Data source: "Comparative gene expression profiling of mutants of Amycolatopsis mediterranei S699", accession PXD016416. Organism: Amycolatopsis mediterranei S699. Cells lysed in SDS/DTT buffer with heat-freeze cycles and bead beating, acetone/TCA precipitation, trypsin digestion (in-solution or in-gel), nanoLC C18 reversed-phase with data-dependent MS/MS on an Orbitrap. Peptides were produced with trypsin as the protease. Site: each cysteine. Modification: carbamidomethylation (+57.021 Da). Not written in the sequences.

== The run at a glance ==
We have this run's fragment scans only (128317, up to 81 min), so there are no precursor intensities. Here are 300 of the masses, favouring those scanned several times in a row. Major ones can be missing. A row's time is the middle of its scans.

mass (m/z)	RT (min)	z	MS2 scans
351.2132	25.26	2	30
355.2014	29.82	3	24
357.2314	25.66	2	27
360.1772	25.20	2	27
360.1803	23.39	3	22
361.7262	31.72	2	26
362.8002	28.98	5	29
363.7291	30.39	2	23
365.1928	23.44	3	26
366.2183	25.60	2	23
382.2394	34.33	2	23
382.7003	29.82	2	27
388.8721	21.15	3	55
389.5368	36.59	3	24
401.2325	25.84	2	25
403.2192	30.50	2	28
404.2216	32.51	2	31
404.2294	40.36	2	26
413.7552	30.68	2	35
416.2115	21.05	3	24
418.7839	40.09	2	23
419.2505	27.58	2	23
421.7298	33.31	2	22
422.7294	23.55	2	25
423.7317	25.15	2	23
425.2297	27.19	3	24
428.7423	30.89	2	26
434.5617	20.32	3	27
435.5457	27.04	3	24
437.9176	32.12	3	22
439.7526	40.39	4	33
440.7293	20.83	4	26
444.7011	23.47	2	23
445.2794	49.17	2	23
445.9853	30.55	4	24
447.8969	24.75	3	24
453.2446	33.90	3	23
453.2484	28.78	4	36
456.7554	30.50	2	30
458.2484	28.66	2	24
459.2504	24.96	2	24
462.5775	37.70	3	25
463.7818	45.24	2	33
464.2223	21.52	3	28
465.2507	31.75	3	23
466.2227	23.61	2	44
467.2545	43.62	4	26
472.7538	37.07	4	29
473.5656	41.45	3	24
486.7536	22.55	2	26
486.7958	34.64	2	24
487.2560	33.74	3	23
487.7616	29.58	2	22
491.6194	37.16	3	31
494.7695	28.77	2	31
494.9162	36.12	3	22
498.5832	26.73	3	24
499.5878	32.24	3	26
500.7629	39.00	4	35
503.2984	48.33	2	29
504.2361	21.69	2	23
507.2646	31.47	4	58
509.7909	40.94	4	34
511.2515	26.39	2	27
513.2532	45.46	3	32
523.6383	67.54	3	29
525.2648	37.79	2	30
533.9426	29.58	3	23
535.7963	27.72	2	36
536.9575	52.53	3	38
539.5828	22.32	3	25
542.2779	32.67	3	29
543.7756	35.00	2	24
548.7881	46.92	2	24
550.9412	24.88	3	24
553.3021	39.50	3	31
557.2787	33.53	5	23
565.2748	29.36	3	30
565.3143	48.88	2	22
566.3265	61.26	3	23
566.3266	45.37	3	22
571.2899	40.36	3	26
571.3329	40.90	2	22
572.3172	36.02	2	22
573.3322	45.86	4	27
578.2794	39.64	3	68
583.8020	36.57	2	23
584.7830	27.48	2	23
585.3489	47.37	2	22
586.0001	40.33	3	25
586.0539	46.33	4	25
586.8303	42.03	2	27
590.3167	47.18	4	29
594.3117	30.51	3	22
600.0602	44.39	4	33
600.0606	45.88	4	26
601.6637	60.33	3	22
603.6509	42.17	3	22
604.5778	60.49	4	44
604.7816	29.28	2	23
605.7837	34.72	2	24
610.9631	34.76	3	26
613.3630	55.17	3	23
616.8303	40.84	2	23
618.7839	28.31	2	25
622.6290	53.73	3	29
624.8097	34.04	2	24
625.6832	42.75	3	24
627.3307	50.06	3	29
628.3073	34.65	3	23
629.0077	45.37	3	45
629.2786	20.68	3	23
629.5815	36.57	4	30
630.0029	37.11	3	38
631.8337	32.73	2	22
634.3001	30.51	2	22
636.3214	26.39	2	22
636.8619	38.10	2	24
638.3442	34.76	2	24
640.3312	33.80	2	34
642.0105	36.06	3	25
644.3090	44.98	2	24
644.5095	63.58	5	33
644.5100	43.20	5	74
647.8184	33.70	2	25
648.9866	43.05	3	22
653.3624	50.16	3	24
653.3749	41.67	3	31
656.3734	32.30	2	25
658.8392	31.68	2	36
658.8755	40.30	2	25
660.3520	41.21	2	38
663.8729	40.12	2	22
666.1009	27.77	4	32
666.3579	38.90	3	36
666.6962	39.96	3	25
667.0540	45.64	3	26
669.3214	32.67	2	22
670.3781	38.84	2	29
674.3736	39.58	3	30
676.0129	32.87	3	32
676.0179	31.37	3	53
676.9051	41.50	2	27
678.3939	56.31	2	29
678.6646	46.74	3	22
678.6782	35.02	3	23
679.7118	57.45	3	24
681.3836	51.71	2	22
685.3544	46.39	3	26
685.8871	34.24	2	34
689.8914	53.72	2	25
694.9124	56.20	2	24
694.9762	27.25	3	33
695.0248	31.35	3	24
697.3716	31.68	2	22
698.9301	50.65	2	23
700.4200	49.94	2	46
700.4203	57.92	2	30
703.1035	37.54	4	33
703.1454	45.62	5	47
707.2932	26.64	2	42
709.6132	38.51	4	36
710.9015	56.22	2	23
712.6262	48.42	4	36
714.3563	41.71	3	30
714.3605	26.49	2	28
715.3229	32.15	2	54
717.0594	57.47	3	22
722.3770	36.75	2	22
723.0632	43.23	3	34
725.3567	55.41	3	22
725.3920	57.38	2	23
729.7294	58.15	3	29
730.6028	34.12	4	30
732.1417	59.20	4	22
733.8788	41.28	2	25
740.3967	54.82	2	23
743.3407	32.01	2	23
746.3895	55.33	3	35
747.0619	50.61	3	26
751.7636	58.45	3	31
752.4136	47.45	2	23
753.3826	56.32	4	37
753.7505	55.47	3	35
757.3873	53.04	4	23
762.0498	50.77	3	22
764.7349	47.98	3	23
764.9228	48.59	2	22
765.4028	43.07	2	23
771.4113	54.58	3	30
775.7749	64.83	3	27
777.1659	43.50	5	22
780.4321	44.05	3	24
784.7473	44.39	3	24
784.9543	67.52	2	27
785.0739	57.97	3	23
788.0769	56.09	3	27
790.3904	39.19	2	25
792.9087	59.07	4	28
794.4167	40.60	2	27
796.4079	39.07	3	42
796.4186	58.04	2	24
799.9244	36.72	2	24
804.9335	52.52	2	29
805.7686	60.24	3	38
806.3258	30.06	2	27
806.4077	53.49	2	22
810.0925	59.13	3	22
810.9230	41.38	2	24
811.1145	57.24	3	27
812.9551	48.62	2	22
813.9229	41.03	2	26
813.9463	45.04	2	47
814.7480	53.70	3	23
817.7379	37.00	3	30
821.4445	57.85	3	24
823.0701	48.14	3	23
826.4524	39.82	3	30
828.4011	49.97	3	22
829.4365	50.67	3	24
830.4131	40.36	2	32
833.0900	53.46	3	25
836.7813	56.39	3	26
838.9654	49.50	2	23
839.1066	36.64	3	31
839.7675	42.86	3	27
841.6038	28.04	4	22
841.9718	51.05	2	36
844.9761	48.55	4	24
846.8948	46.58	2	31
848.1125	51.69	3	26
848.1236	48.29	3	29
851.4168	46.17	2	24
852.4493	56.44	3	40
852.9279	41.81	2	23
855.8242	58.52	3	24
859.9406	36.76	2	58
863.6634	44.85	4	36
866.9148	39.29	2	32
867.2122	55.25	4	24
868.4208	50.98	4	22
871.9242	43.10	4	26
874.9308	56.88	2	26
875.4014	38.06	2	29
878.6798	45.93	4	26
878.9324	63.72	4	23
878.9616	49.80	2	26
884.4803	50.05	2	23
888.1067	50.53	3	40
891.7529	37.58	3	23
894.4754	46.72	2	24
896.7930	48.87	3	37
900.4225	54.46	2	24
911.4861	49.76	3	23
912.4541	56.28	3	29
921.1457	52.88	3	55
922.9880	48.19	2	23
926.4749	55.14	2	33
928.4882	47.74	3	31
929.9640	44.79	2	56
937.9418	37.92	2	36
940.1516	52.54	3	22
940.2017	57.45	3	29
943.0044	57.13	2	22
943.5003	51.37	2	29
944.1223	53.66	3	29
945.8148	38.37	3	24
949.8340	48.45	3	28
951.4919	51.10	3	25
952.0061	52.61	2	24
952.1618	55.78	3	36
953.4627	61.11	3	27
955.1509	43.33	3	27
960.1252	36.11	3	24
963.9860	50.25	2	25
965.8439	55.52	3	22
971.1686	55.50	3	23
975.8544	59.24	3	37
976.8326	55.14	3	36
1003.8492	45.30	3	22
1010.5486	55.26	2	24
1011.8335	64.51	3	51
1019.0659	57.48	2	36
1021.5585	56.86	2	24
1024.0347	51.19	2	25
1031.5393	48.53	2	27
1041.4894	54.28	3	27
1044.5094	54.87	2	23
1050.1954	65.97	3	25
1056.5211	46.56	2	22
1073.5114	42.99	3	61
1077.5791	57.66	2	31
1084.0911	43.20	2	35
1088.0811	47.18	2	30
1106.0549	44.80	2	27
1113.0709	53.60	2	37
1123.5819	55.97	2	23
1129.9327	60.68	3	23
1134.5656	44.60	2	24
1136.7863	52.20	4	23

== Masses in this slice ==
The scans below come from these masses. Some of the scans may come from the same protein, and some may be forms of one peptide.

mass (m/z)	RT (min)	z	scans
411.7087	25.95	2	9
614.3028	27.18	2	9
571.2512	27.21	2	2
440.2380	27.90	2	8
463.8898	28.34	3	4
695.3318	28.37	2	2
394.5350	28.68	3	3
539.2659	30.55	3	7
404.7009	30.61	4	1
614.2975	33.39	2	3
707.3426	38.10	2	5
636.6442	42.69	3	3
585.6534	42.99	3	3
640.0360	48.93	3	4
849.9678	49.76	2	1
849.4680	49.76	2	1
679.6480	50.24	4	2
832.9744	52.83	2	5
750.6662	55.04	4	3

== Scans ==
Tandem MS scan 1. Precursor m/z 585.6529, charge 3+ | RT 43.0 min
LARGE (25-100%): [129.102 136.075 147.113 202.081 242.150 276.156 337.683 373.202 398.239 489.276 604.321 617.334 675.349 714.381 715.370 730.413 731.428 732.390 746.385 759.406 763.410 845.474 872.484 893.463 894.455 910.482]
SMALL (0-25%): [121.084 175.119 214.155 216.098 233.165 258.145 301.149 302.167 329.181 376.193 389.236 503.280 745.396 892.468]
Fragment ions: y1-H2O 129.102; y1 147.113; a2 214.155; int. TN 216.098; b2 242.150; y2-H2O 258.145; y2 276.156; b5-H2O++ 302.167; int. TNL 329.181; b6-H2O++ 337.683; b7-H2O++ 373.202; y3 389.236; y4 503.280; b6-NH3 675.349; y6-H2O 714.381; y6-NH3 715.370; y6 732.390; b7-H2O 745.396; b7-NH3 746.385; b7 763.410; y7 845.474; b8-H2O 892.468; b8-NH3 893.463; b8 910.482
First choice: QILHEAAFLQTNLEK - near certain
From: Tryptophan 2,3-dioxygenase (kynA, A0A9R0P3N4)

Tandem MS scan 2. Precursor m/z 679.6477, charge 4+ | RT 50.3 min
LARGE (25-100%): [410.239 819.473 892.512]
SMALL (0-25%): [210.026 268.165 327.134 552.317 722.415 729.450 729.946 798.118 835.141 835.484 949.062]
Fragment ions: int. LPG 268.165; y7++ 410.239; y4 552.317; y6 722.415; b14++ 729.450; y7 819.473; y24+++ 835.141; b18++ 892.512; b19++ 949.062
First choice: LVLATGSRPRPLPVPGGDLPGLYTLR - toss-up
From: Ferredoxin reductase (RAM_09290, A0A9R0U778), if the peptide is right

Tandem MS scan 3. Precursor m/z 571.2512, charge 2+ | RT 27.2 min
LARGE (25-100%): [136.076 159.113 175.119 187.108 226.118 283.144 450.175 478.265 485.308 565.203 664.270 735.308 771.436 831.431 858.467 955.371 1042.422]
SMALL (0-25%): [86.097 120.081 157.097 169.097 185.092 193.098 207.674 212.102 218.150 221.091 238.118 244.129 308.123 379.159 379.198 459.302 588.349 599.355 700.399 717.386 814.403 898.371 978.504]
Fragment ions: imm Y 136.076; a2 159.113; b2-H2O 169.097; y1 175.119; b2 187.108; int. GY-CO 193.098; int. GY 221.091; b3-H2O 226.118; b3 244.129; int. SGY 308.123; int. SGYA 379.159; y3 450.175; y4 565.203; y5 664.270; y6 735.308; y7 898.371; y9 1042.422
First choice: VSGYAVDCDR - near certain
From: Tryptophan 2,3-dioxygenase (kynA, A0A9R0P3N4)

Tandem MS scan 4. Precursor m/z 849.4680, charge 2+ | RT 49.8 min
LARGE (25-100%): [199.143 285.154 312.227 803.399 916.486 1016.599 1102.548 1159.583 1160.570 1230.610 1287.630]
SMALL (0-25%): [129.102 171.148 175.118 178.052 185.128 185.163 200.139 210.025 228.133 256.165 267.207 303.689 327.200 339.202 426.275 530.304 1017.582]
Fragment ions: a2 171.148; y1 175.118; b2 199.143; int. VGA 228.133; int. VGAG 285.154; b3 312.227; y6 530.304; y9 803.399; y10 916.486; y11 1102.548; y12 1159.583; y13 1230.610; y14 1287.630
First choice: VVIVGAGWIGSEAAAAAR - near certain
From: Ferredoxin reductase (RAM_09290, A0A9R0U778)

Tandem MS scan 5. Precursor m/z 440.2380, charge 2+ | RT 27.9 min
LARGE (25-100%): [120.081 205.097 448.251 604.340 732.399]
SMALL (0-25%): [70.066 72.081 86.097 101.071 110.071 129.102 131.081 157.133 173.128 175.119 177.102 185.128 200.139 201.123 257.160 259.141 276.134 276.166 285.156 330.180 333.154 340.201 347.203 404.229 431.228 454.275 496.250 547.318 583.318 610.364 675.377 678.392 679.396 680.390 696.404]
Fragment ions: imm V 72.081; imm F 120.081; int. VT-CO 173.128; y1 175.119; a2 177.102; int. VT 201.123; b2 205.097; y2-NH3 259.141; b3 276.134; y2 276.166; int. GAGV 285.156; y3-NH3 330.180; b4 333.154; y3 347.203; prec-H2O++ 431.228; y4 448.251; y5 547.318; y6 604.340; y7 675.377; y8 732.399
First choice: FGAGVTATR - near certain
From: Ferredoxin reductase (RAM_09290, A0A9R0U778)

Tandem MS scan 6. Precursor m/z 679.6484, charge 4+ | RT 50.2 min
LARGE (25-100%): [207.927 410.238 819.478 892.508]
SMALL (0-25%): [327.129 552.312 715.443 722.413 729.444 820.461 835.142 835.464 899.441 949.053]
Fragment ions: int. PGGD 327.129; y7++ 410.238; y4 552.312; y6 722.413; b14++ 729.444; y7 819.478; y24+++ 835.142; b18++ 892.508; b19++ 949.053
First choice: LVLATGSRPRPLPVPGGDLPGLYTLR - toss-up
From: Ferredoxin reductase (RAM_09290, A0A9R0U778), if the peptide is right

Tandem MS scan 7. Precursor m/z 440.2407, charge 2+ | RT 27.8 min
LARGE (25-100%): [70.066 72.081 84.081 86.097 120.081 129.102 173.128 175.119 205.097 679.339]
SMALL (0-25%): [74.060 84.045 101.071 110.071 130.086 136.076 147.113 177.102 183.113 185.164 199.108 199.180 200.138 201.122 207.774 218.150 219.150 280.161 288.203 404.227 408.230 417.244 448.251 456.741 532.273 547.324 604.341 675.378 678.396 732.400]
Same precursor as scan 5 and at about the same time. Recurring here: that scan's b2, y1, y4, y5, y6, y7 and y8.
Fragment ions: imm V 72.081; imm T 74.060; imm F 120.081; y1 175.119; a2 177.102; b2 205.097; y4 448.251; y5 547.324; y6 604.341; y7 675.378; y8 732.400
First choice: FGAGVTATR - very likely
From: Ferredoxin reductase (RAM_09290, A0A9R0U778)

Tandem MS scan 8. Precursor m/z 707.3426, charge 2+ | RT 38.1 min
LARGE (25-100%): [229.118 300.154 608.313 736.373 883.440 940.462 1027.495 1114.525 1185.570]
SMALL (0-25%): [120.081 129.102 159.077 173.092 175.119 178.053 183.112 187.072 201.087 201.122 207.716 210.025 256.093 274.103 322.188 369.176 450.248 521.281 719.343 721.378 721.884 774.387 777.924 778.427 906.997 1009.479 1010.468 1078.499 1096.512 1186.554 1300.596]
Fragment ions: imm F 120.081; int. AS 159.077; y1 175.119; int. DA 187.072; a2 201.122; b2 229.118; int. DAS-H2O 256.093; int. DAS 274.103; b3 300.154; y2 322.188; b4-H2O 369.176; y3 450.248; y4 521.281; y5 608.313; y6-NH3 719.343; y6 736.373; y7 883.440; y8 940.462; y9-H2O 1009.479; y9-NH3 1010.468; y9 1027.495; y10-H2O 1096.512; y10 1114.525; y11 1185.570; y12 1300.596
First choice: LDASSGFQSAQFR - near certain
From: Tryptophan 2,3-dioxygenase (kynA, A0A9R0P3N4)

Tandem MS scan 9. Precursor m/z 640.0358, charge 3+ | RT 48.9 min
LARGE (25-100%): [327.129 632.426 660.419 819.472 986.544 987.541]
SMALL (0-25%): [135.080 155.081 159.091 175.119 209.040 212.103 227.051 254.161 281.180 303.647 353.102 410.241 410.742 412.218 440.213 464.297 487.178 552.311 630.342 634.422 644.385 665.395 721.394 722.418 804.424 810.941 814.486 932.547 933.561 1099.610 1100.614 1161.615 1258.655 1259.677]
Fragment ions: int. PG 155.081; y1 175.119; int. PGG 212.103; b2 254.161; b5++ 281.180; int. PGGD 327.129; y7++ 410.241; y7++ isotope 410.742; int. PGGDL 440.213; b4 464.297; y4 552.311; a6 632.426; b6 660.419; y5 665.395; y6 722.418; b8 814.486; y7 819.472; y8 932.547; b10 986.544; b10 isotope 987.541; b11 1099.610; y11 1161.615; y12 1258.655
First choice: PRPLPVPGGDLPGLYTLR - near certain
From: Ferredoxin reductase (RAM_09290, A0A9R0U778)

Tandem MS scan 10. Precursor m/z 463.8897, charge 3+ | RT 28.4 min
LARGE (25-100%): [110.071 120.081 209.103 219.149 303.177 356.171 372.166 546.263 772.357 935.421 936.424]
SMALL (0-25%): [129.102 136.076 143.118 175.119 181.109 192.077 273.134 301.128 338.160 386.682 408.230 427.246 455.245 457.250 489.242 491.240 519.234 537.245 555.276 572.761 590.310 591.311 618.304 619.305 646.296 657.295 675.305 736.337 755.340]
Fragment ions: imm H 110.071; imm F 120.081; imm Y 136.076; y1 175.119; int. AH-CO 181.109; int. AH 209.103; a2 219.149; int. HY-CO 273.134; int. HY 301.128; y2 303.177; y6++ 338.160; int. FAH 356.171; int. AHY 372.166; y7++ 386.682; y4 489.242; int. FAHY 519.234; y5 546.263; a5 590.310; b5 618.304; y6-H2O 657.295; y6 675.305; y7 772.357; y8 935.421; y8 isotope 936.424
First choice: VFAHYPEGGEQR - near certain
From: Tryptophan 2,3-dioxygenase (kynA, A0A9R0P3N4)

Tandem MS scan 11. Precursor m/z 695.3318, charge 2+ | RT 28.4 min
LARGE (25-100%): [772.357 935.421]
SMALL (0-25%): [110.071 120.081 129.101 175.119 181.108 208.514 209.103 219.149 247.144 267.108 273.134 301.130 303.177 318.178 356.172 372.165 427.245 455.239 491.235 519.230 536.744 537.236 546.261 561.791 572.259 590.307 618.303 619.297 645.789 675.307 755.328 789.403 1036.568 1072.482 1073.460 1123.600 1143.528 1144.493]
Same neutral mass as scan 10, at another charge and at about the same time. Recurring here: scan 10's b5, y1, y2, y5, y6, y7 and y8.
Fragment ions: imm H 110.071; imm F 120.081; y1 175.119; int. AH-CO 181.108; int. AH 209.103; a2 219.149; b2 247.144; int. HY-CO 273.134; int. HY 301.130; y2 303.177; b3 318.178; int. FAH 356.172; int. AHY 372.165; a4 427.245; b4 455.239; y9++ 536.744; y5 546.261; y10++ 572.259; a5 590.307; b5 618.303; y11++ 645.789; y6 675.307; y7-NH3 755.328; y7 772.357; y8 935.421; y9 1072.482; y10 1143.528
First choice: VFAHYPEGGEQR - near certain
From: Tryptophan 2,3-dioxygenase (kynA, A0A9R0P3N4)

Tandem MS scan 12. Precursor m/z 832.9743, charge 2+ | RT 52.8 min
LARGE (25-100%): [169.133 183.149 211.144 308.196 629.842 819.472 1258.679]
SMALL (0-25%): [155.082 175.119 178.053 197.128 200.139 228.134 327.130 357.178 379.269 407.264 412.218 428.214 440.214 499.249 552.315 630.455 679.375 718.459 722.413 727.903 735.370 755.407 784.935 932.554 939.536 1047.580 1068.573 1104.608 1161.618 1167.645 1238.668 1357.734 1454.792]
Against scan 9, the neutral mass is about 253.15 Da lighter. The peaks in common include that scan's y1, y4, y6, y7, y8, y11 and y12. Shifted by that mass: scan 9's b4 to 211.144 (b2 here), b6 to 407.264 (b4 here).
Fragment ions: int. PG 155.082; int. PV-CO 169.133; y1 175.119; a2 183.149; int. PV 197.128; b2 211.144; b3 308.196; int. PGGD 327.130; a4 379.269; b4 407.264; int. PGGDL 440.214; y4 552.315; y12++ 629.842; y13++ 679.375; y6 722.413; y14++ 727.903; y7 819.472; y8 932.554; y9 1047.580; y10 1104.608; y11 1161.618; y12 1258.679; y13 1357.734; y14 1454.792
First choice: PLPVPGGDLPGLYTLR - near certain
From: Ferredoxin reductase (RAM_09290, A0A9R0U778)

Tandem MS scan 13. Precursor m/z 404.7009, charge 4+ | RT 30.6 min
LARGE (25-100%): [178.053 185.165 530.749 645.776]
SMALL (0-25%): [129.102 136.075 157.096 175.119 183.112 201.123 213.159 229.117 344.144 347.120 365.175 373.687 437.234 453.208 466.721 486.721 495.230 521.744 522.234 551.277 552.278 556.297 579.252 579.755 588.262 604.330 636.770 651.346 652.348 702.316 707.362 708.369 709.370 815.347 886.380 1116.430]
Fragment ions: imm Y 136.075; y1 175.119; a2 185.165; int. LD-CO 201.123; b2 213.159; int. LD 229.117; int. LDD 344.144; y5-NH3++ 365.175; y5++ 373.687; y3 453.208; y7++ 466.721; y8-NH3++ 486.721; y8++ 495.230; y9-H2O++ 521.744; y9-NH3++ 522.234; y9++ 530.749; b5 556.297; y10-H2O++ 579.252; y10-NH3++ 579.755; y10++ 588.262; y11-H2O++ 636.770; y11++ 645.776; y12++ 702.316
First choice: LVLDDAGGEHRYDR - near certain
From: Ferredoxin reductase (RAM_09290, A0A9R0U778)

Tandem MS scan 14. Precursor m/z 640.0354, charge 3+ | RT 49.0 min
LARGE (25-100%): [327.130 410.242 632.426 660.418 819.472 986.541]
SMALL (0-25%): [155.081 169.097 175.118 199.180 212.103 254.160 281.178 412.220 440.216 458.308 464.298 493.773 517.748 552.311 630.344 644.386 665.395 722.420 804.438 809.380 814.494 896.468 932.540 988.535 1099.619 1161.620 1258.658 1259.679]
Same precursor as scan 9 and at about the same time. Recurring here: scan 9's y4, y5, y6, y7, y7++, y8, y11 and y12.
Fragment ions: int. PG 155.081; y1 175.118; int. PGG 212.103; b2 254.160; b5++ 281.178; int. PGGD 327.130; y7++ 410.242; int. PGGDL 440.216; b4 464.298; b10++ 493.773; y4 552.311; a6 632.426; b6 660.418; y5 665.395; y6 722.420; b8 814.494; y7 819.472; y8 932.540; b10 986.541; b11 1099.619; y11 1161.620; y12 1258.658
First choice: PRPLPVPGGDLPGLYTLR - near certain
From: Ferredoxin reductase (RAM_09290, A0A9R0U778)

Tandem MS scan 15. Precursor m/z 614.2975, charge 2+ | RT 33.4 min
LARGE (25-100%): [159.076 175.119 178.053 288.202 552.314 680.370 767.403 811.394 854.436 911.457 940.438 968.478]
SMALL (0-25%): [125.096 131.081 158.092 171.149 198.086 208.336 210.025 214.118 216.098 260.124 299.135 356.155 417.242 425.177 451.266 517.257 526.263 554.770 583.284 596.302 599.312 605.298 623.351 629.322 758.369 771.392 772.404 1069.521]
Fragment ions: a2 131.081; y1-NH3 158.092; b2 159.076; y1 175.119; int. GTG-H2O 198.086; int. GTG 216.098; b3 260.124; y2 288.202; b4-H2O 299.135; b5-H2O 356.155; y3 451.266; y11-H2O++ 526.263; y4 552.314; y12-H2O++ 554.770; prec-H2O++ 605.298; y5 623.351; y6 680.370; y7 767.403; y8 854.436; y9 911.457; y10 968.478; y11 1069.521
First choice: TGTGGSSGATYLR - very likely
From: Tryptophan 2,3-dioxygenase (kynA, A0A9R0P3N4)

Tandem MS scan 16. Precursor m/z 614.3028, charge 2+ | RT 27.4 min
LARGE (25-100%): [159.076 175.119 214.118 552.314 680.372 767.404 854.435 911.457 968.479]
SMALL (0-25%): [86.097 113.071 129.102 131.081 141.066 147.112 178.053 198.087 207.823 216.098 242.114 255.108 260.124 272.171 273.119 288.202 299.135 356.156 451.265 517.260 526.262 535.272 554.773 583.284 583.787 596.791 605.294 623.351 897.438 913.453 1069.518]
The same precursor as scan 15, but 6 min earlier. Recurring here: scan 15's y4, y5, y6, y7, y8, y9, y10 and y11.
Fragment ions: imm L/I 86.097; a2 131.081; b2-H2O 141.066; b2 159.076; y1 175.119; int. GTG-H2O 198.087; int. GTG 216.098; b3-H2O 242.114; b3 260.124; int. GTGG 273.119; y2 288.202; b4-H2O 299.135; b5-H2O 356.156; y3 451.265; y11-H2O++ 526.262; y11++ 535.272; y4 552.314; y12-H2O++ 554.773; prec-H2O++ 605.294; y5 623.351; y6 680.372; y7 767.404; y8 854.435; y9 911.457; y10 968.479; y11 1069.518
First choice: TGTGGSSGATYLR - near certain
From: Tryptophan 2,3-dioxygenase (kynA, A0A9R0P3N4)

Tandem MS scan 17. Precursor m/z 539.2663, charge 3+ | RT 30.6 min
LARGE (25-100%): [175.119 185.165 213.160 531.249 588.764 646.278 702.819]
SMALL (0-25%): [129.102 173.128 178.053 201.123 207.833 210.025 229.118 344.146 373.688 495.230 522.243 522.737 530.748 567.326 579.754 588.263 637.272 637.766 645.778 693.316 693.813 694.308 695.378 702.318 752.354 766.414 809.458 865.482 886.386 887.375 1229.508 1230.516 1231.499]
The same neutral mass as scan 13, at another charge and at about the same time. Recurring here: that scan's b2, y1, y5++, y8++, y9++, y10++, y11++ and y12++.
Fragment ions: y1 175.119; a2 185.165; int. LD-CO 201.123; b2 213.160; int. LD 229.118; int. LDD 344.146; y5++ 373.688; y8++ 495.230; y9++ 530.748; y10-NH3++ 579.754; y10++ 588.263; y11++ 645.778; y12-H2O++ 693.316; y12++ 702.318
First choice: LVLDDAGGEHRYDR - near certain
From: Ferredoxin reductase (RAM_09290, A0A9R0U778)

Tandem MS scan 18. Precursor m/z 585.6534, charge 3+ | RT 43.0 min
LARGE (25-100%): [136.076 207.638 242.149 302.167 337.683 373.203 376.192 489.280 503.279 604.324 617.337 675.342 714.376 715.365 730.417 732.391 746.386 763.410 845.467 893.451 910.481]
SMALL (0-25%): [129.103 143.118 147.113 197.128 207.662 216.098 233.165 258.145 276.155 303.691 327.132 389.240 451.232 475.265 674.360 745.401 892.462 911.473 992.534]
The same precursor as scan 1 and at about the same time. Recurring here: that scan's b7, b8, y1, y2, y3, y4, y6 and y7.
Fragment ions: y1-H2O 129.103; y1 147.113; b2 242.149; y2-H2O 258.145; y2 276.155; b5-H2O++ 302.167; b6-H2O++ 337.683; b7-H2O++ 373.203; y3 389.240; int. LHEA 451.232; b4-NH3 475.265; y4 503.279; y5 604.324; b6-H2O 674.360; b6-NH3 675.342; y6-H2O 714.376; y6-NH3 715.365; y6 732.391; b7-H2O 745.401; b7-NH3 746.386; b7 763.410; y7 845.467; b8-H2O 892.462; b8-NH3 893.451; b8 910.481; y8 992.534
First choice: QILHEAAFLQTNLEK - near certain
From: Tryptophan 2,3-dioxygenase (kynA, A0A9R0P3N4)
Probable co-eluting peptide: NTDGSTDYGILQINSR, 3+, precursor 585.28. Ions: b2 216.098; y3 376.192; y4 489.280; y5 617.337; y6 730.417

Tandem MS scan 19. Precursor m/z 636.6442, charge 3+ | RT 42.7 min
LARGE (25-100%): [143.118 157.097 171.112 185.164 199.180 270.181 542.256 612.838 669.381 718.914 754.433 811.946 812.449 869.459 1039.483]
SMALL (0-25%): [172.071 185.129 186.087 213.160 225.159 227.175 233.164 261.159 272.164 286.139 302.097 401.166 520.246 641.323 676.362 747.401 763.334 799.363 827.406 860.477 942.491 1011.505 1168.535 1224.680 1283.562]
Fragment ions: b2 157.097; b3 270.181; y8++ 520.246; y4 542.256; y5 641.323; y13++ 763.334; y6 827.406; y8 1039.483; y9 1168.535; y10 1283.562
First choice: GVLLGNADEPDWVHEEK - near certain
From: Ferredoxin reductase (RAM_09290, A0A9R0U778)

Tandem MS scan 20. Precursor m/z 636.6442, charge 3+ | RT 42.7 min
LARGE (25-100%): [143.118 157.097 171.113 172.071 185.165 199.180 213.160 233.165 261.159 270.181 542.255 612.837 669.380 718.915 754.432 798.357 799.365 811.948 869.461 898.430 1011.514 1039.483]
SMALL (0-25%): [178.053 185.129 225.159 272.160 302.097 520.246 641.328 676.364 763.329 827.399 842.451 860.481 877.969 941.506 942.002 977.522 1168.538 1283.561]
The same precursor as scan 19 and at about the same time. The peaks in common include that scan's y4, y5, y6, y8, y8++, y9, y10 and y13++.
Fragment ions: b2 157.097; b3 270.181; y8++ 520.246; y4 542.255; y5 641.328; y13++ 763.329; y6 827.399; y8 1039.483; y9 1168.538; y10 1283.561
First choice: GVLLGNADEPDWVHEEK - near certain
From: Ferredoxin reductase (RAM_09290, A0A9R0U778)

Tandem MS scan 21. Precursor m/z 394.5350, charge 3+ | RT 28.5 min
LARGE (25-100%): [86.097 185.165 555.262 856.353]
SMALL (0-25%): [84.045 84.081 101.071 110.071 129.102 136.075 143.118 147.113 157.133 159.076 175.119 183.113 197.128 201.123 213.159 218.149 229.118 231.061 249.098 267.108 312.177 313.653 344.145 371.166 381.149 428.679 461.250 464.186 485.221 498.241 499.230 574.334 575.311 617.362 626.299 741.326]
Compared with scan 13, the neutral mass is about 434.19 Da lighter. Recurring here: that scan's b2 and y1. Shifted by that mass, divided by the ion's charge: that scan's y9++ to 313.653 (y6++ here), y10++ to 371.166 (y7++ here), y11++ to 428.679 (y8++ here), y12++ to 485.221 (y9++ here).
Fragment ions: imm E-H2O 84.045; imm L/I 86.097; imm H 110.071; y1 175.119; a2 185.165; int. LD-CO 201.123; b2 213.159; int. LD 229.118; int. DD 231.061; int. EH-H2O 249.098; int. EH 267.108; y2 312.177; y6++ 313.653; int. LDD 344.145; y7++ 371.166; int. GGEH 381.149; y8++ 428.679; y9++ 485.221; y4 498.241; y5 555.262; y6 626.299; y7 741.326; y8 856.353
First choice: LVLDDAGGEHR - near certain
From: Ferredoxin reductase (RAM_09290, A0A9R0U778)

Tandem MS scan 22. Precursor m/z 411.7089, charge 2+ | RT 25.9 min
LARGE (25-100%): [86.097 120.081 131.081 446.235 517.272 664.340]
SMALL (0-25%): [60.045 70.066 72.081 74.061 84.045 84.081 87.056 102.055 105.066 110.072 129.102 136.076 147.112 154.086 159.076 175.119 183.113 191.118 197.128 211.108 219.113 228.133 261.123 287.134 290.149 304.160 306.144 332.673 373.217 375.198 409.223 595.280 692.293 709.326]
Fragment ions: a1 60.045; imm E-H2O 84.045; imm E 102.055; imm F 120.081; a2 131.081; b2 159.076; y1 175.119; int. AF-CO 191.118; int. AF 219.113; y2-NH3 287.134; int. AFA 290.149; y2 304.160; b3 306.144; y6++ 332.673; y3 375.198; y4 446.235; y5 517.272; y6 664.340
First choice: SAFAAAER - near certain
From: Ferredoxin reductase (RAM_09290, A0A9R0U778)

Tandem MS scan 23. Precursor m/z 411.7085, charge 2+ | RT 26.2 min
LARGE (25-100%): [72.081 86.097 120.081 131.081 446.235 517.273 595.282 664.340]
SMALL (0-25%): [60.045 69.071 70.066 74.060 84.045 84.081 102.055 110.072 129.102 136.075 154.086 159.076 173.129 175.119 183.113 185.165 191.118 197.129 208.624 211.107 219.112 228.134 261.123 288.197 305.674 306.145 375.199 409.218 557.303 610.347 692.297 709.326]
Same precursor as scan 22 and at about the same time. Shared peaks include scan 22's b2, b3, y1, y3, y4, y5 and y6.
Fragment ions: a1 60.045; imm E-H2O 84.045; imm E 102.055; imm F 120.081; a2 131.081; b2 159.076; y1 175.119; b3 306.145; y3 375.199; y4 446.235; y5 517.273; y6 664.340
First choice: SAFAAAER - near certain
From: Ferredoxin reductase (RAM_09290, A0A9R0U778)

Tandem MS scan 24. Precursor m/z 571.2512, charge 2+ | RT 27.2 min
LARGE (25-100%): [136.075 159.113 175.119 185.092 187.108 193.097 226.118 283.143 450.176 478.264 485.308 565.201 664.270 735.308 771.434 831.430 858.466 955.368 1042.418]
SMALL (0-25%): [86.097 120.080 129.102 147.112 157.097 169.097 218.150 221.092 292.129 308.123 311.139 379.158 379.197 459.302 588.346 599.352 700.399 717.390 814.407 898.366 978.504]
The same precursor as scan 3 and at about the same time. Recurring here: scan 3's b2, y1, y3, y4, y5, y6, y7 and y9.
Fragment ions: imm Y 136.075; a2 159.113; b2-H2O 169.097; y1 175.119; b2 187.108; int. GY-CO 193.097; int. GY 221.092; b3-H2O 226.118; int. GYA 292.129; int. SGY 308.123; int. SGYA 379.158; y3 450.176; y4 565.201; y5 664.270; y6 735.308; y7 898.366; y9 1042.418
First choice: VSGYAVDCDR - near certain
From: Tryptophan 2,3-dioxygenase (kynA, A0A9R0P3N4)

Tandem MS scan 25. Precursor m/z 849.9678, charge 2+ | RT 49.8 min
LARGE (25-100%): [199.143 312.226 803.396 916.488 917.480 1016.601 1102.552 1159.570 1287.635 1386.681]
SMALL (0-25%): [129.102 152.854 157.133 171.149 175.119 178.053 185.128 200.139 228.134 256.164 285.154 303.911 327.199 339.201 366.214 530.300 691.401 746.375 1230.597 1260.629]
Fragment ions: a2 171.149; y1 175.119; b2 199.143; int. VGA 228.134; int. VGAG 285.154; b3 312.226; y6 530.300; y8 746.375; y9 803.396; y11 1102.552; y12 1159.570; y14 1287.635
First choice: VVIVGAGWIGSEAAAAAR selected as M+1 - very likely
From: Ferredoxin reductase (RAM_09290, A0A9R0U778)

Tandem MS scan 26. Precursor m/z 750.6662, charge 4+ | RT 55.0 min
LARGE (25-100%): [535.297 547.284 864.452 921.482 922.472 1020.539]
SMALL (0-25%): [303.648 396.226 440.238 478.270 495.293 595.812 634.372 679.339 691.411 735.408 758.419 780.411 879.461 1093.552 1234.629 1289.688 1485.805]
Fragment ions: int. PLAN 396.226; b8++ 440.238; y4 478.270; int. PLANV 495.293; y5 535.297; b10++ 547.284; b11++ 595.812; y6 634.372; b6 679.339; y7 735.408; b7 780.411; y8 864.452; b8 879.461; y9 921.482; y10 1020.539; b10 1093.552; b12 1289.688; b14 1485.805
First choice: KHNAEVTVVDPVPVPLANVVGETVGGVFR - near certain
From: Ferredoxin reductase (RAM_09290, A0A9R0U778)

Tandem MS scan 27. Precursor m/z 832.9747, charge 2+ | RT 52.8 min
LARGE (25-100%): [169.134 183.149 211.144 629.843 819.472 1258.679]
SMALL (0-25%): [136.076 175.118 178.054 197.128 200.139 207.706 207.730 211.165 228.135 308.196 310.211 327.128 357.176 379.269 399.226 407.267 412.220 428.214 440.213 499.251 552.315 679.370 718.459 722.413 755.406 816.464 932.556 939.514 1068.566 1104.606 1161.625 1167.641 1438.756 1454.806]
Same precursor as scan 12 and at about the same time. The peaks in common include that scan's y7, y8, y10, y11, y12, y12++, y13++ and y14.
Fragment ions: imm Y 136.076; int. PV-CO 169.134; y1 175.118; a2 183.149; int. PV 197.128; b2 211.144; b3 308.196; int. LPV 310.211; int. PGGD 327.128; a4 379.269; b4 407.267; int. PGGDL 440.213; y4 552.315; y12++ 629.843; y13++ 679.370; y6 722.413; y7 819.472; y8 932.556; y10 1104.606; y11 1161.625; y12 1258.679; y14 1454.806
First choice: PLPVPGGDLPGLYTLR - near certain
From: Ferredoxin reductase (RAM_09290, A0A9R0U778)

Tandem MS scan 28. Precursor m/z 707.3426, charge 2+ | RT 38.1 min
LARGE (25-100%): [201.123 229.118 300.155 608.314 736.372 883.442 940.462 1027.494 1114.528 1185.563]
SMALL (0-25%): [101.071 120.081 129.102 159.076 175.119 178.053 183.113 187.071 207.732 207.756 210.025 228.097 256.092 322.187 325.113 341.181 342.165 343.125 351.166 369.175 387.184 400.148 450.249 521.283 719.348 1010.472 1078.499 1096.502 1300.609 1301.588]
The same precursor as scan 8 and at about the same time. Recurring here: that scan's y4, y5, y6, y7, y8, y9, y10 and y11.
Fragment ions: imm Q 101.071; imm F 120.081; int. AS 159.076; y1 175.119; int. DA 187.071; a2 201.123; b2 229.118; b3 300.155; y2 322.187; b4-H2O 369.175; b4 387.184; y3 450.249; y4 521.283; y5 608.314; y6-NH3 719.348; y6 736.372; y7 883.442; y8 940.462; y9-NH3 1010.472; y9 1027.494; y10 1114.528; y11 1185.563
First choice: LDASSGFQSAQFR - near certain
From: Tryptophan 2,3-dioxygenase (kynA, A0A9R0P3N4)

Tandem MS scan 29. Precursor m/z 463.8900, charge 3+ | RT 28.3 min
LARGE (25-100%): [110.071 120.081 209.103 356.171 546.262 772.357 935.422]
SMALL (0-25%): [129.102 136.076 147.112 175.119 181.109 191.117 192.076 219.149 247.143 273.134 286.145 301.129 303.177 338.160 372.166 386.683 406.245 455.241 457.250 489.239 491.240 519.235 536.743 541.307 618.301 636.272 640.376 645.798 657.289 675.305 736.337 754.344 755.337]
Same neutral mass as scan 11, at another charge and at about the same time. The peaks in common include scan 11's y1, y2, y5, y6, y7, y8, y9++ and y11++.
Fragment ions: imm H 110.071; imm F 120.081; imm Y 136.076; y1 175.119; int. AH-CO 181.109; int. AH 209.103; a2 219.149; b2 247.143; int. HY-CO 273.134; int. HY 301.129; y2 303.177; y6++ 338.160; int. FAH 356.171; int. AHY 372.166; y7++ 386.683; b4 455.241; y4 489.239; int. FAHY 519.235; y9++ 536.743; y5 546.262; b5 618.301; y11++ 645.798; y6-H2O 657.289; y6 675.305; y7-H2O 754.344; y7-NH3 755.337; y7 772.357; y8 935.422
First choice: VFAHYPEGGEQR - near certain
From: Tryptophan 2,3-dioxygenase (kynA, A0A9R0P3N4)

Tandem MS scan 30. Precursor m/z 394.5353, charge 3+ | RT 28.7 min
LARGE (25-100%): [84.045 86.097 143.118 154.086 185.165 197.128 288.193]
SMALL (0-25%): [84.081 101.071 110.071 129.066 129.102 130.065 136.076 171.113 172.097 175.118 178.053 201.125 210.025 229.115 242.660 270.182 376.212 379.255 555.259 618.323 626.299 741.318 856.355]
The same precursor as scan 21 and at about the same time. Recurring here: that scan's y1, y5, y6, y7 and y8.
Fragment ions: imm E-H2O 84.045; imm L/I 86.097; imm H 110.071; y1 175.118; a2 185.165; y5 555.259; y6 626.299; y7 741.318; y8 856.355
First choice: LVLDDAGGEHR - near certain
From: Ferredoxin reductase (RAM_09290, A0A9R0U778)

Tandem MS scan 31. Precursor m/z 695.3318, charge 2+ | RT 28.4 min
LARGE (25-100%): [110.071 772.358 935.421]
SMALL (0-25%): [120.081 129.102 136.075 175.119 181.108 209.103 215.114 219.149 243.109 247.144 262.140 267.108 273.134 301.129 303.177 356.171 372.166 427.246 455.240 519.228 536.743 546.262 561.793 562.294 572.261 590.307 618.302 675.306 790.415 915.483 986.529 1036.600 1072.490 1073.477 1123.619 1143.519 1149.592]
Same precursor as scan 11 and at about the same time. Shared peaks include scan 11's y2, y5, y6, y7, y8, y9++, y10 and y10++.
Fragment ions: imm H 110.071; imm F 120.081; imm Y 136.075; y1 175.119; int. AH-CO 181.108; int. AH 209.103; a2 219.149; b2 247.144; int. HY-CO 273.134; int. HY 301.129; y2 303.177; int. FAH 356.171; int. AHY 372.166; a4 427.246; b4 455.240; y9++ 536.743; y5 546.262; y10++ 572.261; a5 590.307; b5 618.302; y6 675.306; y7 772.358; y8 935.421; y10 1143.519
First choice: VFAHYPEGGEQR - near certain
From: Tryptophan 2,3-dioxygenase (kynA, A0A9R0P3N4)

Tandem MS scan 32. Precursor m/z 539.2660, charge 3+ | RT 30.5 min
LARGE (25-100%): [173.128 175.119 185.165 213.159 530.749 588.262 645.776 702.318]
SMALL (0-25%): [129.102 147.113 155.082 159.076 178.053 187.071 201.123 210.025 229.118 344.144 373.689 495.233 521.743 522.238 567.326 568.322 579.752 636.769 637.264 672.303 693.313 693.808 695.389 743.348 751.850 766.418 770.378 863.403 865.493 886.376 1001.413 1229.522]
Same precursor as scan 17 and at about the same time. Recurring here: that scan's b2, y1, y5++, y8++, y9++, y10++, y11++ and y12++.
Fragment ions: int. DA-CO 159.076; y1 175.119; a2 185.165; int. DA 187.071; int. LD-CO 201.123; b2 213.159; int. LD 229.118; int. LDD 344.144; y5++ 373.689; y8++ 495.233; y9-H2O++ 521.743; y9-NH3++ 522.238; y9++ 530.749; y10-NH3++ 579.752; y10++ 588.262; y11-H2O++ 636.769; y11-NH3++ 637.264; y11++ 645.776; y12-H2O++ 693.313; y12-NH3++ 693.808; y12++ 702.318; y13++ 751.850
First choice: LVLDDAGGEHRYDR - near certain
From: Ferredoxin reductase (RAM_09290, A0A9R0U778)

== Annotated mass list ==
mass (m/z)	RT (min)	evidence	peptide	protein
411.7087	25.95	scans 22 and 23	SAFAAAER	Ferredoxin reductase (A0A9R0U778)
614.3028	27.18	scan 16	TGTGGSSGATYLR	kynA
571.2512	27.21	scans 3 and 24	VSGYAVDCDR	kynA
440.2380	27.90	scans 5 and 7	FGAGVTATR	Ferredoxin reductase (A0A9R0U778)
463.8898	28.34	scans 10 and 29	VFAHYPEGGEQR	kynA
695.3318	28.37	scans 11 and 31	VFAHYPEGGEQR	kynA
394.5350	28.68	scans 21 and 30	LVLDDAGGEHR	Ferredoxin reductase (A0A9R0U778)
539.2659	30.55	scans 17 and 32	LVLDDAGGEHRYDR	Ferredoxin reductase (A0A9R0U778)
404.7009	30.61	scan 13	LVLDDAGGEHRYDR	Ferredoxin reductase (A0A9R0U778)
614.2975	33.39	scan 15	TGTGGSSGATYLR	kynA
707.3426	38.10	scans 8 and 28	LDASSGFQSAQFR	kynA
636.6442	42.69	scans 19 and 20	GVLLGNADEPDWVHEEK	Ferredoxin reductase (A0A9R0U778)
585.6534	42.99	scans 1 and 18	QILHEAAFLQTNLEK	kynA
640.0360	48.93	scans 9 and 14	PRPLPVPGGDLPGLYTLR	Ferredoxin reductase (A0A9R0U778)
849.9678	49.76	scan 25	VVIVGAGWIGSEAAAAAR selected as M+1	Ferredoxin reductase (A0A9R0U778)
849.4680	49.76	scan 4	VVIVGAGWIGSEAAAAAR	Ferredoxin reductase (A0A9R0U778)
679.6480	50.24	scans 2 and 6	LVLATGSRPRPLPVPGGDLPGLYTLR (uncertain)	Ferredoxin reductase (A0A9R0U778), if the peptide is right
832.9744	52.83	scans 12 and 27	PLPVPGGDLPGLYTLR	Ferredoxin reductase (A0A9R0U778)
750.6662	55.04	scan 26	KHNAEVTVVDPVPVPLANVVGETVGGVFR	Ferredoxin reductase (A0A9R0U778)

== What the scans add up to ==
- Scans 1, 3, 8, 10, 11, 15, 16, 18, 24, 28, 29 and 31: 5 peptides of Tryptophan 2,3-dioxygenase (kynA, A0A9R0P3N4). These scans cover residues 52-66, 108-120, 133-144, 166-175 and 234-246 of its 264 residues.
- Scans 4, 5, 7, 9, 12, 13, 14, 17, 19, 20, 21, 22, 23, 25, 26, 27, 30 and 32: 9 peptides of Ferredoxin reductase (RAM_09290, A0A9R0U778). These scans cover residues 51-67, 76-84, 91-104, 113-130 and 140-194 of its 407 residues. Scans 2 and 6 may belong here too.